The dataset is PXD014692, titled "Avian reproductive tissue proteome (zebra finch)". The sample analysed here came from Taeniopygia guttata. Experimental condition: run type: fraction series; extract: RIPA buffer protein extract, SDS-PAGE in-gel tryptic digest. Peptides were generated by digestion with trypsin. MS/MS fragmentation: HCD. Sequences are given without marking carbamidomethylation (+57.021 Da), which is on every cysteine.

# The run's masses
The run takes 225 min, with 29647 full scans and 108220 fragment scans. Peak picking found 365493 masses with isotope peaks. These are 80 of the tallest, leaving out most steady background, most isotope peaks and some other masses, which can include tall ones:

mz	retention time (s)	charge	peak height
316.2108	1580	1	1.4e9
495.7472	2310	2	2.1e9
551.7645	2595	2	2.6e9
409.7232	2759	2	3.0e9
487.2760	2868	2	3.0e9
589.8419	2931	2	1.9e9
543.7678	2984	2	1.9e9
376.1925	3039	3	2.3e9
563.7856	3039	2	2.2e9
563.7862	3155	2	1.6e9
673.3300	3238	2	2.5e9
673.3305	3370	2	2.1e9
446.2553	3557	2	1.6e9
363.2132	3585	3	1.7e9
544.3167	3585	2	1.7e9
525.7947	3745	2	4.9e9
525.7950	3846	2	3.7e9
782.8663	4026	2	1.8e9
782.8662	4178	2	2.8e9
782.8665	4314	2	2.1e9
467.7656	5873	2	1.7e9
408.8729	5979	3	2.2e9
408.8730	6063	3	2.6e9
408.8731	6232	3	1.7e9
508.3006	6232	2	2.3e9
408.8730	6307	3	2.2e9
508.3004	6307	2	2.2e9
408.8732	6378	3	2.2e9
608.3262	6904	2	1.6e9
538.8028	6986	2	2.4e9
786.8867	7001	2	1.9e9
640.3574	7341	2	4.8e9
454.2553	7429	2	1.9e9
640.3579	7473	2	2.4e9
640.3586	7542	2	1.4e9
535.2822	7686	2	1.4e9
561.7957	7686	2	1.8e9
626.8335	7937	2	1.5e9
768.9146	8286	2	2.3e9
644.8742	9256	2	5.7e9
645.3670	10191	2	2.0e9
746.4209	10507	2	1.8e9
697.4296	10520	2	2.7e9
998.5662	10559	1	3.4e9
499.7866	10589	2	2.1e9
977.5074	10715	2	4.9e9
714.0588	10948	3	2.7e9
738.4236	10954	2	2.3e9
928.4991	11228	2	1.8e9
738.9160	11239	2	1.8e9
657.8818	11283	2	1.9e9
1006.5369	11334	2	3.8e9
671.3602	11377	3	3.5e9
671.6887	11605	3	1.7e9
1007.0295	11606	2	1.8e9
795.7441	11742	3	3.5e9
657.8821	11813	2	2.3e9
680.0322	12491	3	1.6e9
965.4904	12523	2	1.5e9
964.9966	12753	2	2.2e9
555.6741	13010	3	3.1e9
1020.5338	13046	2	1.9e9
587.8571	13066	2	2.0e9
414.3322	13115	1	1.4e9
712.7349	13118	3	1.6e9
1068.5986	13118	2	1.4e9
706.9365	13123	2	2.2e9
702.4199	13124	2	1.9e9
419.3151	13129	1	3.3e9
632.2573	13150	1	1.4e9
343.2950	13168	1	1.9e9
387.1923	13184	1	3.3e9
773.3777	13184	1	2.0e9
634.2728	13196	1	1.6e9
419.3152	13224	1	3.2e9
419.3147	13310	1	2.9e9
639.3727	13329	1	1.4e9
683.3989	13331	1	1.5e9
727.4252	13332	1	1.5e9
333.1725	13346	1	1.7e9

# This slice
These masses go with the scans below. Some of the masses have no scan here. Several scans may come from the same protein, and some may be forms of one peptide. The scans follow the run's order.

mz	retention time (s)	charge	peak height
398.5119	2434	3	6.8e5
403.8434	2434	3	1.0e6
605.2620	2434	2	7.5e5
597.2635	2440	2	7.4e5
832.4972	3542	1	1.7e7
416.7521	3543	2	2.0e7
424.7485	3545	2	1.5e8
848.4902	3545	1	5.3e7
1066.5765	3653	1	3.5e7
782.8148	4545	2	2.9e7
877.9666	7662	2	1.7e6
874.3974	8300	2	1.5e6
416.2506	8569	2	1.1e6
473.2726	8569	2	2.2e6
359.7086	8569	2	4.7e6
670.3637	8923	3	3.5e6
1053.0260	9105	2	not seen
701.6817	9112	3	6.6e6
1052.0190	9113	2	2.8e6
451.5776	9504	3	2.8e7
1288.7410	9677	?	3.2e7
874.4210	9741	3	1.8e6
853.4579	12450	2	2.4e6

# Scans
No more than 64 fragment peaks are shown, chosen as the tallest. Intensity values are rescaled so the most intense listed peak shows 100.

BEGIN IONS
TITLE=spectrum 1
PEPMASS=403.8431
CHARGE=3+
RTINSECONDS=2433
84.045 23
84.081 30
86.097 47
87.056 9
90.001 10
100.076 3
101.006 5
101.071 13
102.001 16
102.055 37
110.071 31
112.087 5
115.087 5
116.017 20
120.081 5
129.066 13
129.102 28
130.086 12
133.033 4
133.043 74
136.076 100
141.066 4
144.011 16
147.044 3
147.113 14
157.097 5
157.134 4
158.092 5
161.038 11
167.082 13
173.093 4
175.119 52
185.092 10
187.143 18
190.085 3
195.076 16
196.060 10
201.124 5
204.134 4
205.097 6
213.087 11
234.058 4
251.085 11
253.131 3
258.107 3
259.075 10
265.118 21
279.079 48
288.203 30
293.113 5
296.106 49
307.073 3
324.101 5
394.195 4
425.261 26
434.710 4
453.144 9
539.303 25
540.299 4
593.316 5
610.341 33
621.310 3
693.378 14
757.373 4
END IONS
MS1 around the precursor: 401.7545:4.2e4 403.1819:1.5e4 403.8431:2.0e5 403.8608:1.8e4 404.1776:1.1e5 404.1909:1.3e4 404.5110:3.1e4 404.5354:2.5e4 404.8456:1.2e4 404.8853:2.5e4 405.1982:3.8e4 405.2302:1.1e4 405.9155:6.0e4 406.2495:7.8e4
Proposed peptide: CYEM(ox)ANHLR
Match confidence: 0.99
Protein: Profilin (PFN1, A0A674GL26)
Ion assignments:
immonium E-18: 84.045
immonium L/I: 86.097
immonium N: 87.056
immonium E: 102.055
immonium H: 110.071
immonium R-17: 112.087
a1: 133.043
immonium Y: 136.076
y1-17: 158.092
y1: 175.119
y6^3: 253.131
YE-28 internal: 265.118
y2: 288.203
YE internal: 293.113
a2: 296.106
b2: 324.101
y3: 425.261
y7-18^2: 434.710
b3: 453.144
y4: 539.303
y5-17: 593.316
y5: 610.341
y6-64: 693.378
y6: 757.373

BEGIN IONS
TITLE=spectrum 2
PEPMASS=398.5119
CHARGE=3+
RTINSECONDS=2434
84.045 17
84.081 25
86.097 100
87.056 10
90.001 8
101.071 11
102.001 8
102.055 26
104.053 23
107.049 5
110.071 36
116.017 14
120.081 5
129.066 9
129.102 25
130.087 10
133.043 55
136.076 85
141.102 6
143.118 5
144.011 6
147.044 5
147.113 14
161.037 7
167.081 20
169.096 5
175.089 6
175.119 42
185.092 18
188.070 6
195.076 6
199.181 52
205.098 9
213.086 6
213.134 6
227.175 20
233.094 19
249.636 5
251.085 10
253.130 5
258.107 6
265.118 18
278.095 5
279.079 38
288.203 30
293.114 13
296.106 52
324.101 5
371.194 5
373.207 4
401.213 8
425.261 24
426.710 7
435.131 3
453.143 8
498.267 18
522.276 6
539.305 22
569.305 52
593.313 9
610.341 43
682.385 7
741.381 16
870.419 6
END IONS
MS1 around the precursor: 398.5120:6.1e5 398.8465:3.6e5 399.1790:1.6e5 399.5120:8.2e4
Compared with scan 1, the neutral mass is about 15.99 Da lighter. Shared peaks include that scan's b2, b3, y1, y2, y3, y4 and y5. Moved by the same mass: that scan's y6 to 741.381.
Proposed peptide: CYEMANHLR
Match confidence: 0.99
Protein: Profilin (PFN1, A0A674GL26)
Ion assignments:
immonium E-18: 84.045
immonium L/I: 86.097
immonium N: 87.056
immonium E: 102.055
immonium M: 104.053
immonium H: 110.071
a1: 133.043
immonium Y: 136.076
y1: 175.119
y3^2: 213.134
YE-28 internal: 265.118
y2: 288.203
YE internal: 293.114
a2: 296.106
b2: 324.101
y6^2: 371.194
y3: 425.261
y7-18^2: 426.710
b3-18: 435.131
b3: 453.143
y4-17: 522.276
y4: 539.305
y5-17: 593.313
y5: 610.341
y6: 741.381
y7: 870.419

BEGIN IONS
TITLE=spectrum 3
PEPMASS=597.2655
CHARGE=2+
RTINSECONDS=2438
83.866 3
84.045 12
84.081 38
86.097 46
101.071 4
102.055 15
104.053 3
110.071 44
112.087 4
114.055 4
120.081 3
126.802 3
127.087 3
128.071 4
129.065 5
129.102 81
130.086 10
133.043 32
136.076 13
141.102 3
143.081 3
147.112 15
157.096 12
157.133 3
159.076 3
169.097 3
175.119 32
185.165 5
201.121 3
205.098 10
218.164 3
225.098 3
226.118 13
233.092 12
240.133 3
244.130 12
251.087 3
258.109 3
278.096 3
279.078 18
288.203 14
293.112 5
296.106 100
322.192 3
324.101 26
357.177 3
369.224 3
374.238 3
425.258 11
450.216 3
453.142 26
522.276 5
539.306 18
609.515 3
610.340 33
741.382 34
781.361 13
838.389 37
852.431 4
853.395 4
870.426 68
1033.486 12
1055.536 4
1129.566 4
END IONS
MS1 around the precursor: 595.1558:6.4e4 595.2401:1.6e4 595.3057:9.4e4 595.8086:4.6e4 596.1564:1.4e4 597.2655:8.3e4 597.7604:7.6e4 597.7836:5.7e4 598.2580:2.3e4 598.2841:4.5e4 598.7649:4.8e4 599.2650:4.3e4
The same neutral mass as scan 2, at another charge and at about the same time. Recurring here: scan 2's b3, y1, y2, y3, y4, y5, y6 and y7.
Proposed peptide: CYEMANHLR
Match confidence: 0.99
Protein: Profilin (PFN1, A0A674GL26)
Ion assignments:
immonium E-18: 84.045
immonium L/I: 86.097
immonium E: 102.055
immonium M: 104.053
immonium H: 110.071
immonium R-17: 112.087
a1: 133.043
immonium Y: 136.076
y1: 175.119
y2: 288.203
YE internal: 293.112
a2: 296.106
b2: 324.101
y3: 425.258
b3: 453.142
y4-17: 522.276
y4: 539.306
y5: 610.340
y6: 741.382
y7-17: 853.395
y7: 870.426
y8: 1033.486

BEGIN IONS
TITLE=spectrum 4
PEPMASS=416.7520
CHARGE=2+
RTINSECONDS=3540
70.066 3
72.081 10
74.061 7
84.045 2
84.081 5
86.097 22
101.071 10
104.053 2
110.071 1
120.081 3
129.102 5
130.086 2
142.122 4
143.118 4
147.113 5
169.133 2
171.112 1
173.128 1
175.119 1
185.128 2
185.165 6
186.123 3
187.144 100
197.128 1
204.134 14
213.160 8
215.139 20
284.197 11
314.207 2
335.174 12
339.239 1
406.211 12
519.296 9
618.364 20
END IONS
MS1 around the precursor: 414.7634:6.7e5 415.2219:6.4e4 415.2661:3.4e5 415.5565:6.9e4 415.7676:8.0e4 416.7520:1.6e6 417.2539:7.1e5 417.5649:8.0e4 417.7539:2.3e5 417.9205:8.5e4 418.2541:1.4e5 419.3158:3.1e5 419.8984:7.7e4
Proposed peptide: TIVLAMGK
Match confidence: 0.99
Protein: Profilin (PFN1, A0A674GL26)
Ion assignments:
immonium V: 72.081
a1: 74.061
immonium K-17: 84.081
immonium L/I: 86.097
immonium M: 104.053
y1-18: 129.102
y1-17: 130.086
y1: 147.113
LA internal: 185.128
IV-28 internal: 185.165
y2-18: 186.123
a2: 187.144
b2-18: 197.128
y2: 204.134
IV internal: 213.160
b2: 215.139
VLA internal: 284.197
b3: 314.207
y3: 335.174
y4: 406.211
y5: 519.296
y6: 618.364

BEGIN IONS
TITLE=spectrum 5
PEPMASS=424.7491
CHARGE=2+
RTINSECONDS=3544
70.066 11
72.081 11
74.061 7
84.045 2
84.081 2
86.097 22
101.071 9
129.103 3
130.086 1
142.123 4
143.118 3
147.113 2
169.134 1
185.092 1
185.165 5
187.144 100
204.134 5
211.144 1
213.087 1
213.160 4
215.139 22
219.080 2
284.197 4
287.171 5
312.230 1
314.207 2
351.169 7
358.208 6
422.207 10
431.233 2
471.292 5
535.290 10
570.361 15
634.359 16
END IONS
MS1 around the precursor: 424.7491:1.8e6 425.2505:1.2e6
Compared with scan 4, this peptide measures about 15.99 Da heavier. Recurring here: scan 4's b2, b3, y1 and y2. Moved by the same mass: that scan's y3 to 351.169, y4 to 422.207, y5 to 535.290, y6 to 634.359.
Proposed peptide: TIVLAM(ox)GK
Match confidence: 0.99
Protein: Profilin (PFN1, A0A674GL26)
Ion assignments:
immonium V: 72.081
a1: 74.061
immonium K-17: 84.081
immonium L/I: 86.097
y1-18: 129.103
y1-17: 130.086
y1: 147.113
IV-28 internal: 185.165
a2: 187.144
y2: 204.134
IV internal: 213.160
b2: 215.139
AM(ox) internal: 219.080
VLA internal: 284.197
y3-64: 287.171
b3: 314.207
y3: 351.169
y4-64: 358.208
y4: 422.207
VLAM(ox) internal: 431.233
y5-64: 471.292
y5: 535.290
y6-64: 570.361
y6: 634.359

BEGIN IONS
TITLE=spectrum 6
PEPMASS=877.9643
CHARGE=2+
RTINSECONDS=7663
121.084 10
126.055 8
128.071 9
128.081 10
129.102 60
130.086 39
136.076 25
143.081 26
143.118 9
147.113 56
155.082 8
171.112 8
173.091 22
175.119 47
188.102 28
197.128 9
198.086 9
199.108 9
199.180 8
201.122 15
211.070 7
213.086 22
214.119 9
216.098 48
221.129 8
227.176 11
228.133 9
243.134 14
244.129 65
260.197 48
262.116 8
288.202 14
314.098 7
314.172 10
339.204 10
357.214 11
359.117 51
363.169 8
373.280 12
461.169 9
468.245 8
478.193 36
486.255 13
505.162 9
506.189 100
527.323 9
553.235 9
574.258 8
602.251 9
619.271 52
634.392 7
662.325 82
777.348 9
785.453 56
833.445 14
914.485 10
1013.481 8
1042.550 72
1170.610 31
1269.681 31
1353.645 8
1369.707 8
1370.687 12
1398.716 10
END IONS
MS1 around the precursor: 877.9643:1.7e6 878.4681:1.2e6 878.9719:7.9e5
Proposed peptide: TAALEVQGAEPTLGELR
Match confidence: 0.99
Protein: F-box only protein 7 (FBXO7, H0ZKX5)
Ion assignments:
b2-18: 155.082
b2: 173.091
y1: 175.119
b3: 244.129
y2: 288.202
ALE internal: 314.172
b4-18: 339.204
b4: 357.214
b5-18: 468.245
b5: 486.255
y7: 785.453
y8: 914.485
y10: 1042.550
y11: 1170.610
y12: 1269.681
y13: 1398.716

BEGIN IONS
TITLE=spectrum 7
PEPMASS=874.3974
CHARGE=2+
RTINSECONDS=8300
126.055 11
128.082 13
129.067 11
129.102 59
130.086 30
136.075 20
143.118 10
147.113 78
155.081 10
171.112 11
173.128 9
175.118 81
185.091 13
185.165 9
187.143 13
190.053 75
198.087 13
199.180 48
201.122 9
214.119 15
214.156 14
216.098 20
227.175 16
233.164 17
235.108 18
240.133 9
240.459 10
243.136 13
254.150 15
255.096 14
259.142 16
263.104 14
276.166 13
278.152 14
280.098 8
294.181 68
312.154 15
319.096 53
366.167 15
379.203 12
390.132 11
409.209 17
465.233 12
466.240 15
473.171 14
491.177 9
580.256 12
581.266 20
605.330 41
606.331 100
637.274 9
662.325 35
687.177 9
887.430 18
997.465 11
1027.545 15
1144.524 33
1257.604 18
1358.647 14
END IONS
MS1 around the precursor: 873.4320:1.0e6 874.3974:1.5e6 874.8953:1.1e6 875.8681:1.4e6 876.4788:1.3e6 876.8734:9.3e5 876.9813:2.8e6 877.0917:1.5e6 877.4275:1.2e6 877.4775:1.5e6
Proposed peptide: (ac)-M(ox)EATLEQHLEETMK
Match confidence: 0.99
Protein: Ragulator complex protein LAMTOR5 (LAMTOR5, A0A674HDD8)
Ion assignments:
y1-18: 129.102
y1-17: 130.086
y1: 147.113
b1: 190.053
b2-64: 255.096
y2: 278.152
b2: 319.096
y3: 379.203
b3: 390.132
b4-18: 473.171
b4: 491.177
y5: 637.274
y7: 887.430
y8-18: 997.465
y9: 1144.524
y10: 1257.604
y11: 1358.647

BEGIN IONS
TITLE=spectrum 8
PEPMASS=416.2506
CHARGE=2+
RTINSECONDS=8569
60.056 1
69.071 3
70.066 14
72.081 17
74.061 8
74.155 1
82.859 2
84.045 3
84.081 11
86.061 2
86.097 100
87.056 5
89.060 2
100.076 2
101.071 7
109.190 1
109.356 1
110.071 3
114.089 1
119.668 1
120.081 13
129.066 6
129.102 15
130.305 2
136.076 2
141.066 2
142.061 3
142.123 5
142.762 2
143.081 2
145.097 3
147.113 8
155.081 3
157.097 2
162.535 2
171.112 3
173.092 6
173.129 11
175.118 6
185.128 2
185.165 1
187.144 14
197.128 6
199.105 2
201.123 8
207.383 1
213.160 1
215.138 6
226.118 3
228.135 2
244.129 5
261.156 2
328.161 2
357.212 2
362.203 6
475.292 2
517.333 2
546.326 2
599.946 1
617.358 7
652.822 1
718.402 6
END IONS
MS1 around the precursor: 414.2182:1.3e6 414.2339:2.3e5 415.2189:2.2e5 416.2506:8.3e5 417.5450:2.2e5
Proposed peptide: ITAAITNK
Match confidence: 0.99
Protein: Profilin (PFN1, A0A674GL26)
Ion assignments:
immonium T: 74.061
immonium K-17: 84.081
immonium L/I: 86.097
immonium N: 87.056
y1-18: 129.102
AA internal: 143.081
TA-28 internal: 145.097
y1: 147.113
TA-18 internal: 155.081
TA internal: 173.092
AI internal: 185.128
a2: 187.144
b2-18: 197.128
b2: 215.138
y2-17: 244.129
y2: 261.156
b4: 357.212
y3: 362.203
y4: 475.292
y5: 546.326
y6: 617.358
y7: 718.402

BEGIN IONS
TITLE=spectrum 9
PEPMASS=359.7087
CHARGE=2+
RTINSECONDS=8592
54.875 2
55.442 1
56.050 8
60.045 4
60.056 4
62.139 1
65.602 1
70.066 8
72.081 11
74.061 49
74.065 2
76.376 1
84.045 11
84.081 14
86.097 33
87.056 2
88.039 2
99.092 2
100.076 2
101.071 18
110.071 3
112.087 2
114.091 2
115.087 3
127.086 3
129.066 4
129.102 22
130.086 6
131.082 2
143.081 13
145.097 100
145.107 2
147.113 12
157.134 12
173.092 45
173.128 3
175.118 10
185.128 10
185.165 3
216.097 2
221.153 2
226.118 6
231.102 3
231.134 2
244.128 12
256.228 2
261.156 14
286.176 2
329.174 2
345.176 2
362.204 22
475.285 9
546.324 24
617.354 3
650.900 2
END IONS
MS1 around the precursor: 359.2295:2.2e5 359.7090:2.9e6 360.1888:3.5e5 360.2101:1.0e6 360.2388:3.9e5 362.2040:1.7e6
Against scan 8, the neutral mass is about 113.08 Da lighter. The two peak together, so the shorter may have broken off the longer in the ion source. Recurring here: scan 8's y1, y2, y3, y4, y5 and y6. Shifted by that mass: scan 8's b4 to 244.128 (b3 here).
Proposed peptide: TAAITNK
Match confidence: 0.99
Protein: Profilin (PFN1, A0A674GL26)
Ion assignments:
a1: 74.061
immonium K-17: 84.081
immonium L/I: 86.097
immonium N: 87.056
AA-28 internal: 115.087
y1-18: 129.102
y1-17: 130.086
AA internal: 143.081
a2: 145.097
y1: 147.113
AI-28 internal: 157.134
b2: 173.092
AI internal: 185.128
TN internal: 216.097
b3-18: 226.118
b3: 244.128
y2: 261.156
AIT internal: 286.176
y3-17: 345.176
y3: 362.204
y4: 475.285
y5: 546.324
y6: 617.354

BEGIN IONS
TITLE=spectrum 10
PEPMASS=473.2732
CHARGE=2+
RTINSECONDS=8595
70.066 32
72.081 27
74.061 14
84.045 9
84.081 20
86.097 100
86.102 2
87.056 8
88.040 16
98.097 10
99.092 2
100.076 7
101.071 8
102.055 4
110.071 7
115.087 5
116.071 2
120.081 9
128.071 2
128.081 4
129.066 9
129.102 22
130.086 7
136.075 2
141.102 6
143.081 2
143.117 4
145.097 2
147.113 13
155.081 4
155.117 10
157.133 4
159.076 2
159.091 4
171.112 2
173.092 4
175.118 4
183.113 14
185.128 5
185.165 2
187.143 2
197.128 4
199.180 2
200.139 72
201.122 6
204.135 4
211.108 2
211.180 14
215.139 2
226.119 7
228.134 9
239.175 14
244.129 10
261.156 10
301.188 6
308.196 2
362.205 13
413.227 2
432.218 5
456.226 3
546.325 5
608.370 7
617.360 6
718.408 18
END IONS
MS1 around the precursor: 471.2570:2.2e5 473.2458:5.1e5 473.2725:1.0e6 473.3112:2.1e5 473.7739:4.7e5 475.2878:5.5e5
Relative to scan 8, this peptide measures about 114.05 Da heavier. The two peak together, so the shorter may have broken off the longer in the ion source. The peaks in common include scan 8's y1, y2, y3, y5, y6 and y7.
Proposed peptide: NITAAITNK
Match confidence: 0.99
Protein: Profilin (PFN1, A0A674GL26)
Ion assignments:
immonium T: 74.061
immonium K-17: 84.081
immonium L/I: 86.097
a1: 87.056
AA-28 internal: 115.087
y1-18: 129.102
y1-17: 130.086
AA internal: 143.081
TA-28 internal: 145.097
y1: 147.113
TA-18 internal: 155.081
AI-28 internal: 157.133
TA internal: 173.092
AI internal: 185.128
IT-28 internal: 187.143
IT-18 internal: 197.128
a2: 200.139
b2-17: 211.108
IT internal: 215.139
b2: 228.134
y2-17: 244.129
y2: 261.156
a3: 301.188
y3: 362.205
y5: 546.325
y6: 617.360
y7: 718.408

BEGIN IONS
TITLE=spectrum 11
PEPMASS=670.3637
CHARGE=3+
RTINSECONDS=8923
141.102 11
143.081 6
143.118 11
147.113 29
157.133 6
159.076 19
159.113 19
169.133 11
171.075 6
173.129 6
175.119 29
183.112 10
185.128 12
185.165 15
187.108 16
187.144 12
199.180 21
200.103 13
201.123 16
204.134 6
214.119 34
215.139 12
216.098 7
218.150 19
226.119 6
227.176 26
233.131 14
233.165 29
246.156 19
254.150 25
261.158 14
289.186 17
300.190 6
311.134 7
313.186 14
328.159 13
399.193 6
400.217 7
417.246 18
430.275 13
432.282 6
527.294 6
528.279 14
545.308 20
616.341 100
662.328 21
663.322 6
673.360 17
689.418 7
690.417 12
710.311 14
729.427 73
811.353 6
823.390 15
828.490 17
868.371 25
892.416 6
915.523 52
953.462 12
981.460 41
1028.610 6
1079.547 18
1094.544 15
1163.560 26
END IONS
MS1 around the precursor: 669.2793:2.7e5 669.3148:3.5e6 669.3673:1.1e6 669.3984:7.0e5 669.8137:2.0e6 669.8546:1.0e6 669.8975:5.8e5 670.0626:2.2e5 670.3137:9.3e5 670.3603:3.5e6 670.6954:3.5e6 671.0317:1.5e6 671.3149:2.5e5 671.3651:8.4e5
Proposed peptide: GTLSDEHAGIISVLAQQAAK
Match confidence: 0.99
Protein: Ragulator complex protein LAMTOR5 (LAMTOR5, A0A674HDD8)
Ion assignments:
AA internal: 143.081
y1: 147.113
LA-28 internal: 157.133
b2: 159.076
SV-28 internal: 159.113
LA internal: 185.128
SV internal: 187.108
TL-28 internal: 187.144
II-28 internal: 199.180
AQ internal: 200.103
y2-17: 201.123
TL internal: 215.139
y2: 218.150
II internal: 227.176
b3-18: 254.150
y3: 289.186
ISV internal: 300.190
LAQ internal: 313.186
AQQ internal: 328.159
y4-17: 400.217
y4: 417.246
y5-17: 528.279
y5: 545.308
y6: 616.341
y7: 729.427
b8: 811.353
y8: 828.490
b9: 868.371
y9: 915.523
a10: 953.462
b10: 981.460
y10: 1028.610
b11: 1094.544
b12-18: 1163.560

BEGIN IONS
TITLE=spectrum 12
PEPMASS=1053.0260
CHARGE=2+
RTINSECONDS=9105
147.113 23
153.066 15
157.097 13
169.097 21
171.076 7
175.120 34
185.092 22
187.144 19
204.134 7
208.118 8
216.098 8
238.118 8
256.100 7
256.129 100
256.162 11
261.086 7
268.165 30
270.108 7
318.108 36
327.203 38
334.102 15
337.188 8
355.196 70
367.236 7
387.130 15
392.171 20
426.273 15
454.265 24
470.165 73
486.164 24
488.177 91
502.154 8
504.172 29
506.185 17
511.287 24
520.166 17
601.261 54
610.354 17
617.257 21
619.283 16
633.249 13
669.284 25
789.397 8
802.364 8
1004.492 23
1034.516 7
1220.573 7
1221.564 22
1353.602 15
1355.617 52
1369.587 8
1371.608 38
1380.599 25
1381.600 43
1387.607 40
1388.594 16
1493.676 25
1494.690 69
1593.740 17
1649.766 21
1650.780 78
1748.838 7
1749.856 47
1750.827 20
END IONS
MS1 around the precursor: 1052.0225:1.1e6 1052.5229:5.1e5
Proposed peptide: SPAVVGVLCTDSQGLNLGCR with an M+2 precursor
Match confidence: 0.99
Protein: Ragulator complex protein LAMTOR5 (LAMTOR5, A0A674HDD8)
Ion assignments:
a2: 157.097
y1: 175.120
b2: 185.092
b3-18: 238.118
b3: 256.129
PAV internal: 268.165
a4: 327.203
b4-18: 337.188
b4: 355.196
PAVV internal: 367.236
y3: 392.171
a5: 426.273
b5: 454.265
b6: 511.287
b7: 610.354
y7: 789.397
y9: 1004.492
y11: 1220.573
y12: 1380.599
y12 M+1: 1381.600
y13: 1493.676
y13 M+1: 1494.690
y15: 1649.766
y15 M+1: 1650.780
y16: 1748.838
y16 M+1: 1749.856

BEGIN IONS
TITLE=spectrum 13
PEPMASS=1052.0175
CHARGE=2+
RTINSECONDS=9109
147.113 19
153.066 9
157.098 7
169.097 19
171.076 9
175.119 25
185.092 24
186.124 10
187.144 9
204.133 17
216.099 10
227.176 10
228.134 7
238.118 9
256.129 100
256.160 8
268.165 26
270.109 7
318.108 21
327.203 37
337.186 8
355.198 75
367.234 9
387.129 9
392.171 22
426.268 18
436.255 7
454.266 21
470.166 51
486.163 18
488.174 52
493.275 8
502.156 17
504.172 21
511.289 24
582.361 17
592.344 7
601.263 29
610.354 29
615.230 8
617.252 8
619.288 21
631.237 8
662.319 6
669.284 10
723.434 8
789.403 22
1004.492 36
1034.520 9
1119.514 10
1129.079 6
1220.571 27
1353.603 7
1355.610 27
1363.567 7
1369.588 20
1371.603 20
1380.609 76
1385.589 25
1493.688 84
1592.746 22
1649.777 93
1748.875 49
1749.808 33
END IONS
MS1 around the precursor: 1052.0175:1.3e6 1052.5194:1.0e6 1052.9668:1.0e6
Proposed peptide: SPAVVGVLCTDSQGLNLGCR
Match confidence: 0.99
Protein: Ragulator complex protein LAMTOR5 (LAMTOR5, A0A674HDD8)
Ion assignments:
a2: 157.098
PA internal: 169.097
y1: 175.119
b2: 185.092
SQ internal: 216.099
a3: 228.134
b3-18: 238.118
b3: 256.129
PAV internal: 268.165
a4: 327.203
b4-18: 337.186
b4: 355.198
PAVV internal: 367.234
y3: 392.171
a5: 426.268
b5-18: 436.255
b5: 454.266
b6-18: 493.275
b6: 511.289
a7: 582.361
b7-18: 592.344
b7: 610.354
y5: 619.288
b8: 723.434
y7: 789.403
y9: 1004.492
y10: 1119.514
y11: 1220.571
y12-17: 1363.567
y12: 1380.609
y13: 1493.688
y14: 1592.746
y15: 1649.777

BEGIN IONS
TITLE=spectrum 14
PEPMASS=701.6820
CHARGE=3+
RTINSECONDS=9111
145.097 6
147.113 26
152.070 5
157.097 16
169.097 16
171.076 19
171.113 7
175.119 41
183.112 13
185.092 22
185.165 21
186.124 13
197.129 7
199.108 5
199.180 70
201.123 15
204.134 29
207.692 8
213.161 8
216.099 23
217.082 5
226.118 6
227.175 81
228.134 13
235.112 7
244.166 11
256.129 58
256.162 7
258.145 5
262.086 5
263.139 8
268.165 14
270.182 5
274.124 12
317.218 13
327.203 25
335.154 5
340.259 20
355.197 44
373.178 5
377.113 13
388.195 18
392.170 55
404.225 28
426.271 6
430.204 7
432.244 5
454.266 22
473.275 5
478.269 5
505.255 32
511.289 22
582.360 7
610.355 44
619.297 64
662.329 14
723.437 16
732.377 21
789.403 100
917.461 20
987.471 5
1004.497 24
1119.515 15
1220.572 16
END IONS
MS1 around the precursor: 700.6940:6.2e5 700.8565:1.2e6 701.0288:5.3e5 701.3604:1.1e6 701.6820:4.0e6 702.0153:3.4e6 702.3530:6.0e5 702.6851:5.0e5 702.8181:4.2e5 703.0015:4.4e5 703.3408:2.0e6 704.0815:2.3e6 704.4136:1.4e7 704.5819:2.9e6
The same neutral mass as scan 13, in a different charge state and at about the same time. The peaks in common include scan 13's b8, y1, y3, y5, y7, y9, y10 and y11.
Proposed peptide: SPAVVGVLCTDSQGLNLGCR
Match confidence: 0.99
Protein: Ragulator complex protein LAMTOR5 (LAMTOR5, A0A674HDD8)
Ion assignments:
a2: 157.097
PA internal: 169.097
AV internal: 171.113
y1: 175.119
b2: 185.092
VL-28 internal: 185.165
VL internal: 213.161
SQ internal: 216.099
TD internal: 217.082
a3: 228.134
b3: 256.129
CT internal: 262.086
PAV internal: 268.165
AVV internal: 270.182
LC internal: 274.124
a4: 327.203
b4: 355.197
CTD internal: 377.113
y3: 392.170
a5: 426.271
b5: 454.266
y4: 505.255
b6: 511.289
a7: 582.360
b7: 610.355
y5: 619.297
b8: 723.437
y6: 732.377
y7: 789.403
y8: 917.461
y9-17: 987.471
y9: 1004.497
y10: 1119.515
y11: 1220.572

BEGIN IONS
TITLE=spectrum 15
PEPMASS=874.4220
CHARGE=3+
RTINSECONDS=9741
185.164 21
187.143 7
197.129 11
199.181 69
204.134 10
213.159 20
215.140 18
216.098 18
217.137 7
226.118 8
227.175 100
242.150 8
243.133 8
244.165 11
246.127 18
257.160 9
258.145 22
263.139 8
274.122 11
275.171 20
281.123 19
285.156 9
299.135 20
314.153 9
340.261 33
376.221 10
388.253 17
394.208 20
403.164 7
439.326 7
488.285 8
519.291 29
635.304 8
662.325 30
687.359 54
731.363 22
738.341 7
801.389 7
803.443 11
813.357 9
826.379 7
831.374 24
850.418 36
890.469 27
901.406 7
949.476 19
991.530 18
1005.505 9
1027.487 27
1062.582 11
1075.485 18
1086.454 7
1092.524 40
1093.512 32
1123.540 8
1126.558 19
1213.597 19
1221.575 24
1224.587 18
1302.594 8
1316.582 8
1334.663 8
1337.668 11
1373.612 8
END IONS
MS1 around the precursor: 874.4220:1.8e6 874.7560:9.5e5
Proposed peptide: LTSDPTDTPVVCLESDSGNIMIQK with an M+1 precursor
Match confidence: 0.99
Protein: Ragulator complex protein LAMTOR5 (LAMTOR5, A0A674HDD8)
Ion assignments:
a2: 187.143
b2-18: 197.129
b2: 215.140
y2-18: 257.160
y2-17: 258.145
y2: 275.171
GNI internal: 285.156
y3: 388.253
CLE internal: 403.164
y4: 519.291
y7: 803.443
b8-18: 813.357
b8: 831.374
y8: 890.469
y9: 1005.505
b10: 1027.487
y10: 1092.524
y20-18^2: 1093.512
b11: 1126.558
y11: 1221.575
y12: 1334.663

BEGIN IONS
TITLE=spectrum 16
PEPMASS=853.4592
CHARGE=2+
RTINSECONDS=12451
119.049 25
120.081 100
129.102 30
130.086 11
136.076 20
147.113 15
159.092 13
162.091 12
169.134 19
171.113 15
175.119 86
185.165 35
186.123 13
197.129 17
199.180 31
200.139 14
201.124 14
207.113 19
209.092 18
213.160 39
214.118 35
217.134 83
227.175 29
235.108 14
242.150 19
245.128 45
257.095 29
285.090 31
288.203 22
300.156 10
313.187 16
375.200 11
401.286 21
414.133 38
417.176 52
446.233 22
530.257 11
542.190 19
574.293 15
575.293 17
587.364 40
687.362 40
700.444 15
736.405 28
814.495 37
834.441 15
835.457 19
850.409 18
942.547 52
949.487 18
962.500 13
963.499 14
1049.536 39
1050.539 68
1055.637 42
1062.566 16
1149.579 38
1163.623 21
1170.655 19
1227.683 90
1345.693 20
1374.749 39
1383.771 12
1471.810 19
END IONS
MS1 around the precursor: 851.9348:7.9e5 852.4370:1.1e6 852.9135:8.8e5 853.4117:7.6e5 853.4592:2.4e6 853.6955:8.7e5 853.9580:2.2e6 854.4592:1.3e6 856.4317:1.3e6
Proposed peptide: FSPFGDIQNIWLLR
Match confidence: 0.99
Protein: RNA binding motif protein 45 (RBM45, H0ZFQ0)
Ion assignments:
immonium F: 120.081
immonium W: 159.092
y1: 175.119
a2: 207.113
b2: 235.108
y2: 288.203
y3: 401.286
PFGD internal: 417.176
PFGDI internal: 530.257
y4: 587.364
y5: 700.444
y12^2: 736.405
y6: 814.495
y7: 942.547
y8: 1055.637
y9: 1170.655
y10: 1227.683
y11: 1374.749
y12: 1471.810

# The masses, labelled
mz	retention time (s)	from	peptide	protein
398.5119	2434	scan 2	CYEMANHLR	PFN1
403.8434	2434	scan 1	CYEM(ox)ANHLR	PFN1
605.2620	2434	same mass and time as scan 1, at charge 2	CYEM(ox)ANHLR	PFN1
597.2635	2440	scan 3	CYEMANHLR	PFN1
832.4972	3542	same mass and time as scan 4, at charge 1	TIVLAMGK	PFN1
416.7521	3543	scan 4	TIVLAMGK	PFN1
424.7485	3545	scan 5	TIVLAM(ox)GK	PFN1
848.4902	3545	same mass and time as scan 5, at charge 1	TIVLAM(ox)GK	PFN1
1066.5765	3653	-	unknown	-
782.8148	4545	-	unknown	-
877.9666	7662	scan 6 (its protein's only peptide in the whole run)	TAALEVQGAEPTLGELR	FBXO7 (rests on one peptide)
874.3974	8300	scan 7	(ac)-M(ox)EATLEQHLEETMK	LAMTOR5
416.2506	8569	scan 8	ITAAITNK	PFN1
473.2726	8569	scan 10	NITAAITNK	PFN1
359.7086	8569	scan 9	TAAITNK	PFN1
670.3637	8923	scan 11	GTLSDEHAGIISVLAQQAAK	LAMTOR5
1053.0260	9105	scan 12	SPAVVGVLCTDSQGLNLGCR with an M+2 precursor	LAMTOR5
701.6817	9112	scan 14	SPAVVGVLCTDSQGLNLGCR	LAMTOR5
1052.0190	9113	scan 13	SPAVVGVLCTDSQGLNLGCR	LAMTOR5
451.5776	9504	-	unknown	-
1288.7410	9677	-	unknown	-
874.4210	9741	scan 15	LTSDPTDTPVVCLESDSGNIMIQK with an M+1 precursor	LAMTOR5
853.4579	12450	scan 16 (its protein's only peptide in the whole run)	FSPFGDIQNIWLLR	RBM45 (rests on one peptide)

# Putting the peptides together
- Scans 1, 2, 3, 4, 5, 8, 9 and 10: 5 peptides of Profilin (PFN1, A0A674GL26). These scans cover residues 100-116 and 128-136 of its 140 residues.
- Scans 7, 11, 12, 13, 14 and 15: 4 peptides of Ragulator complex protein LAMTOR5 (LAMTOR5, A0A674HDD8). These scans cover residues 1-78 of its 91 residues.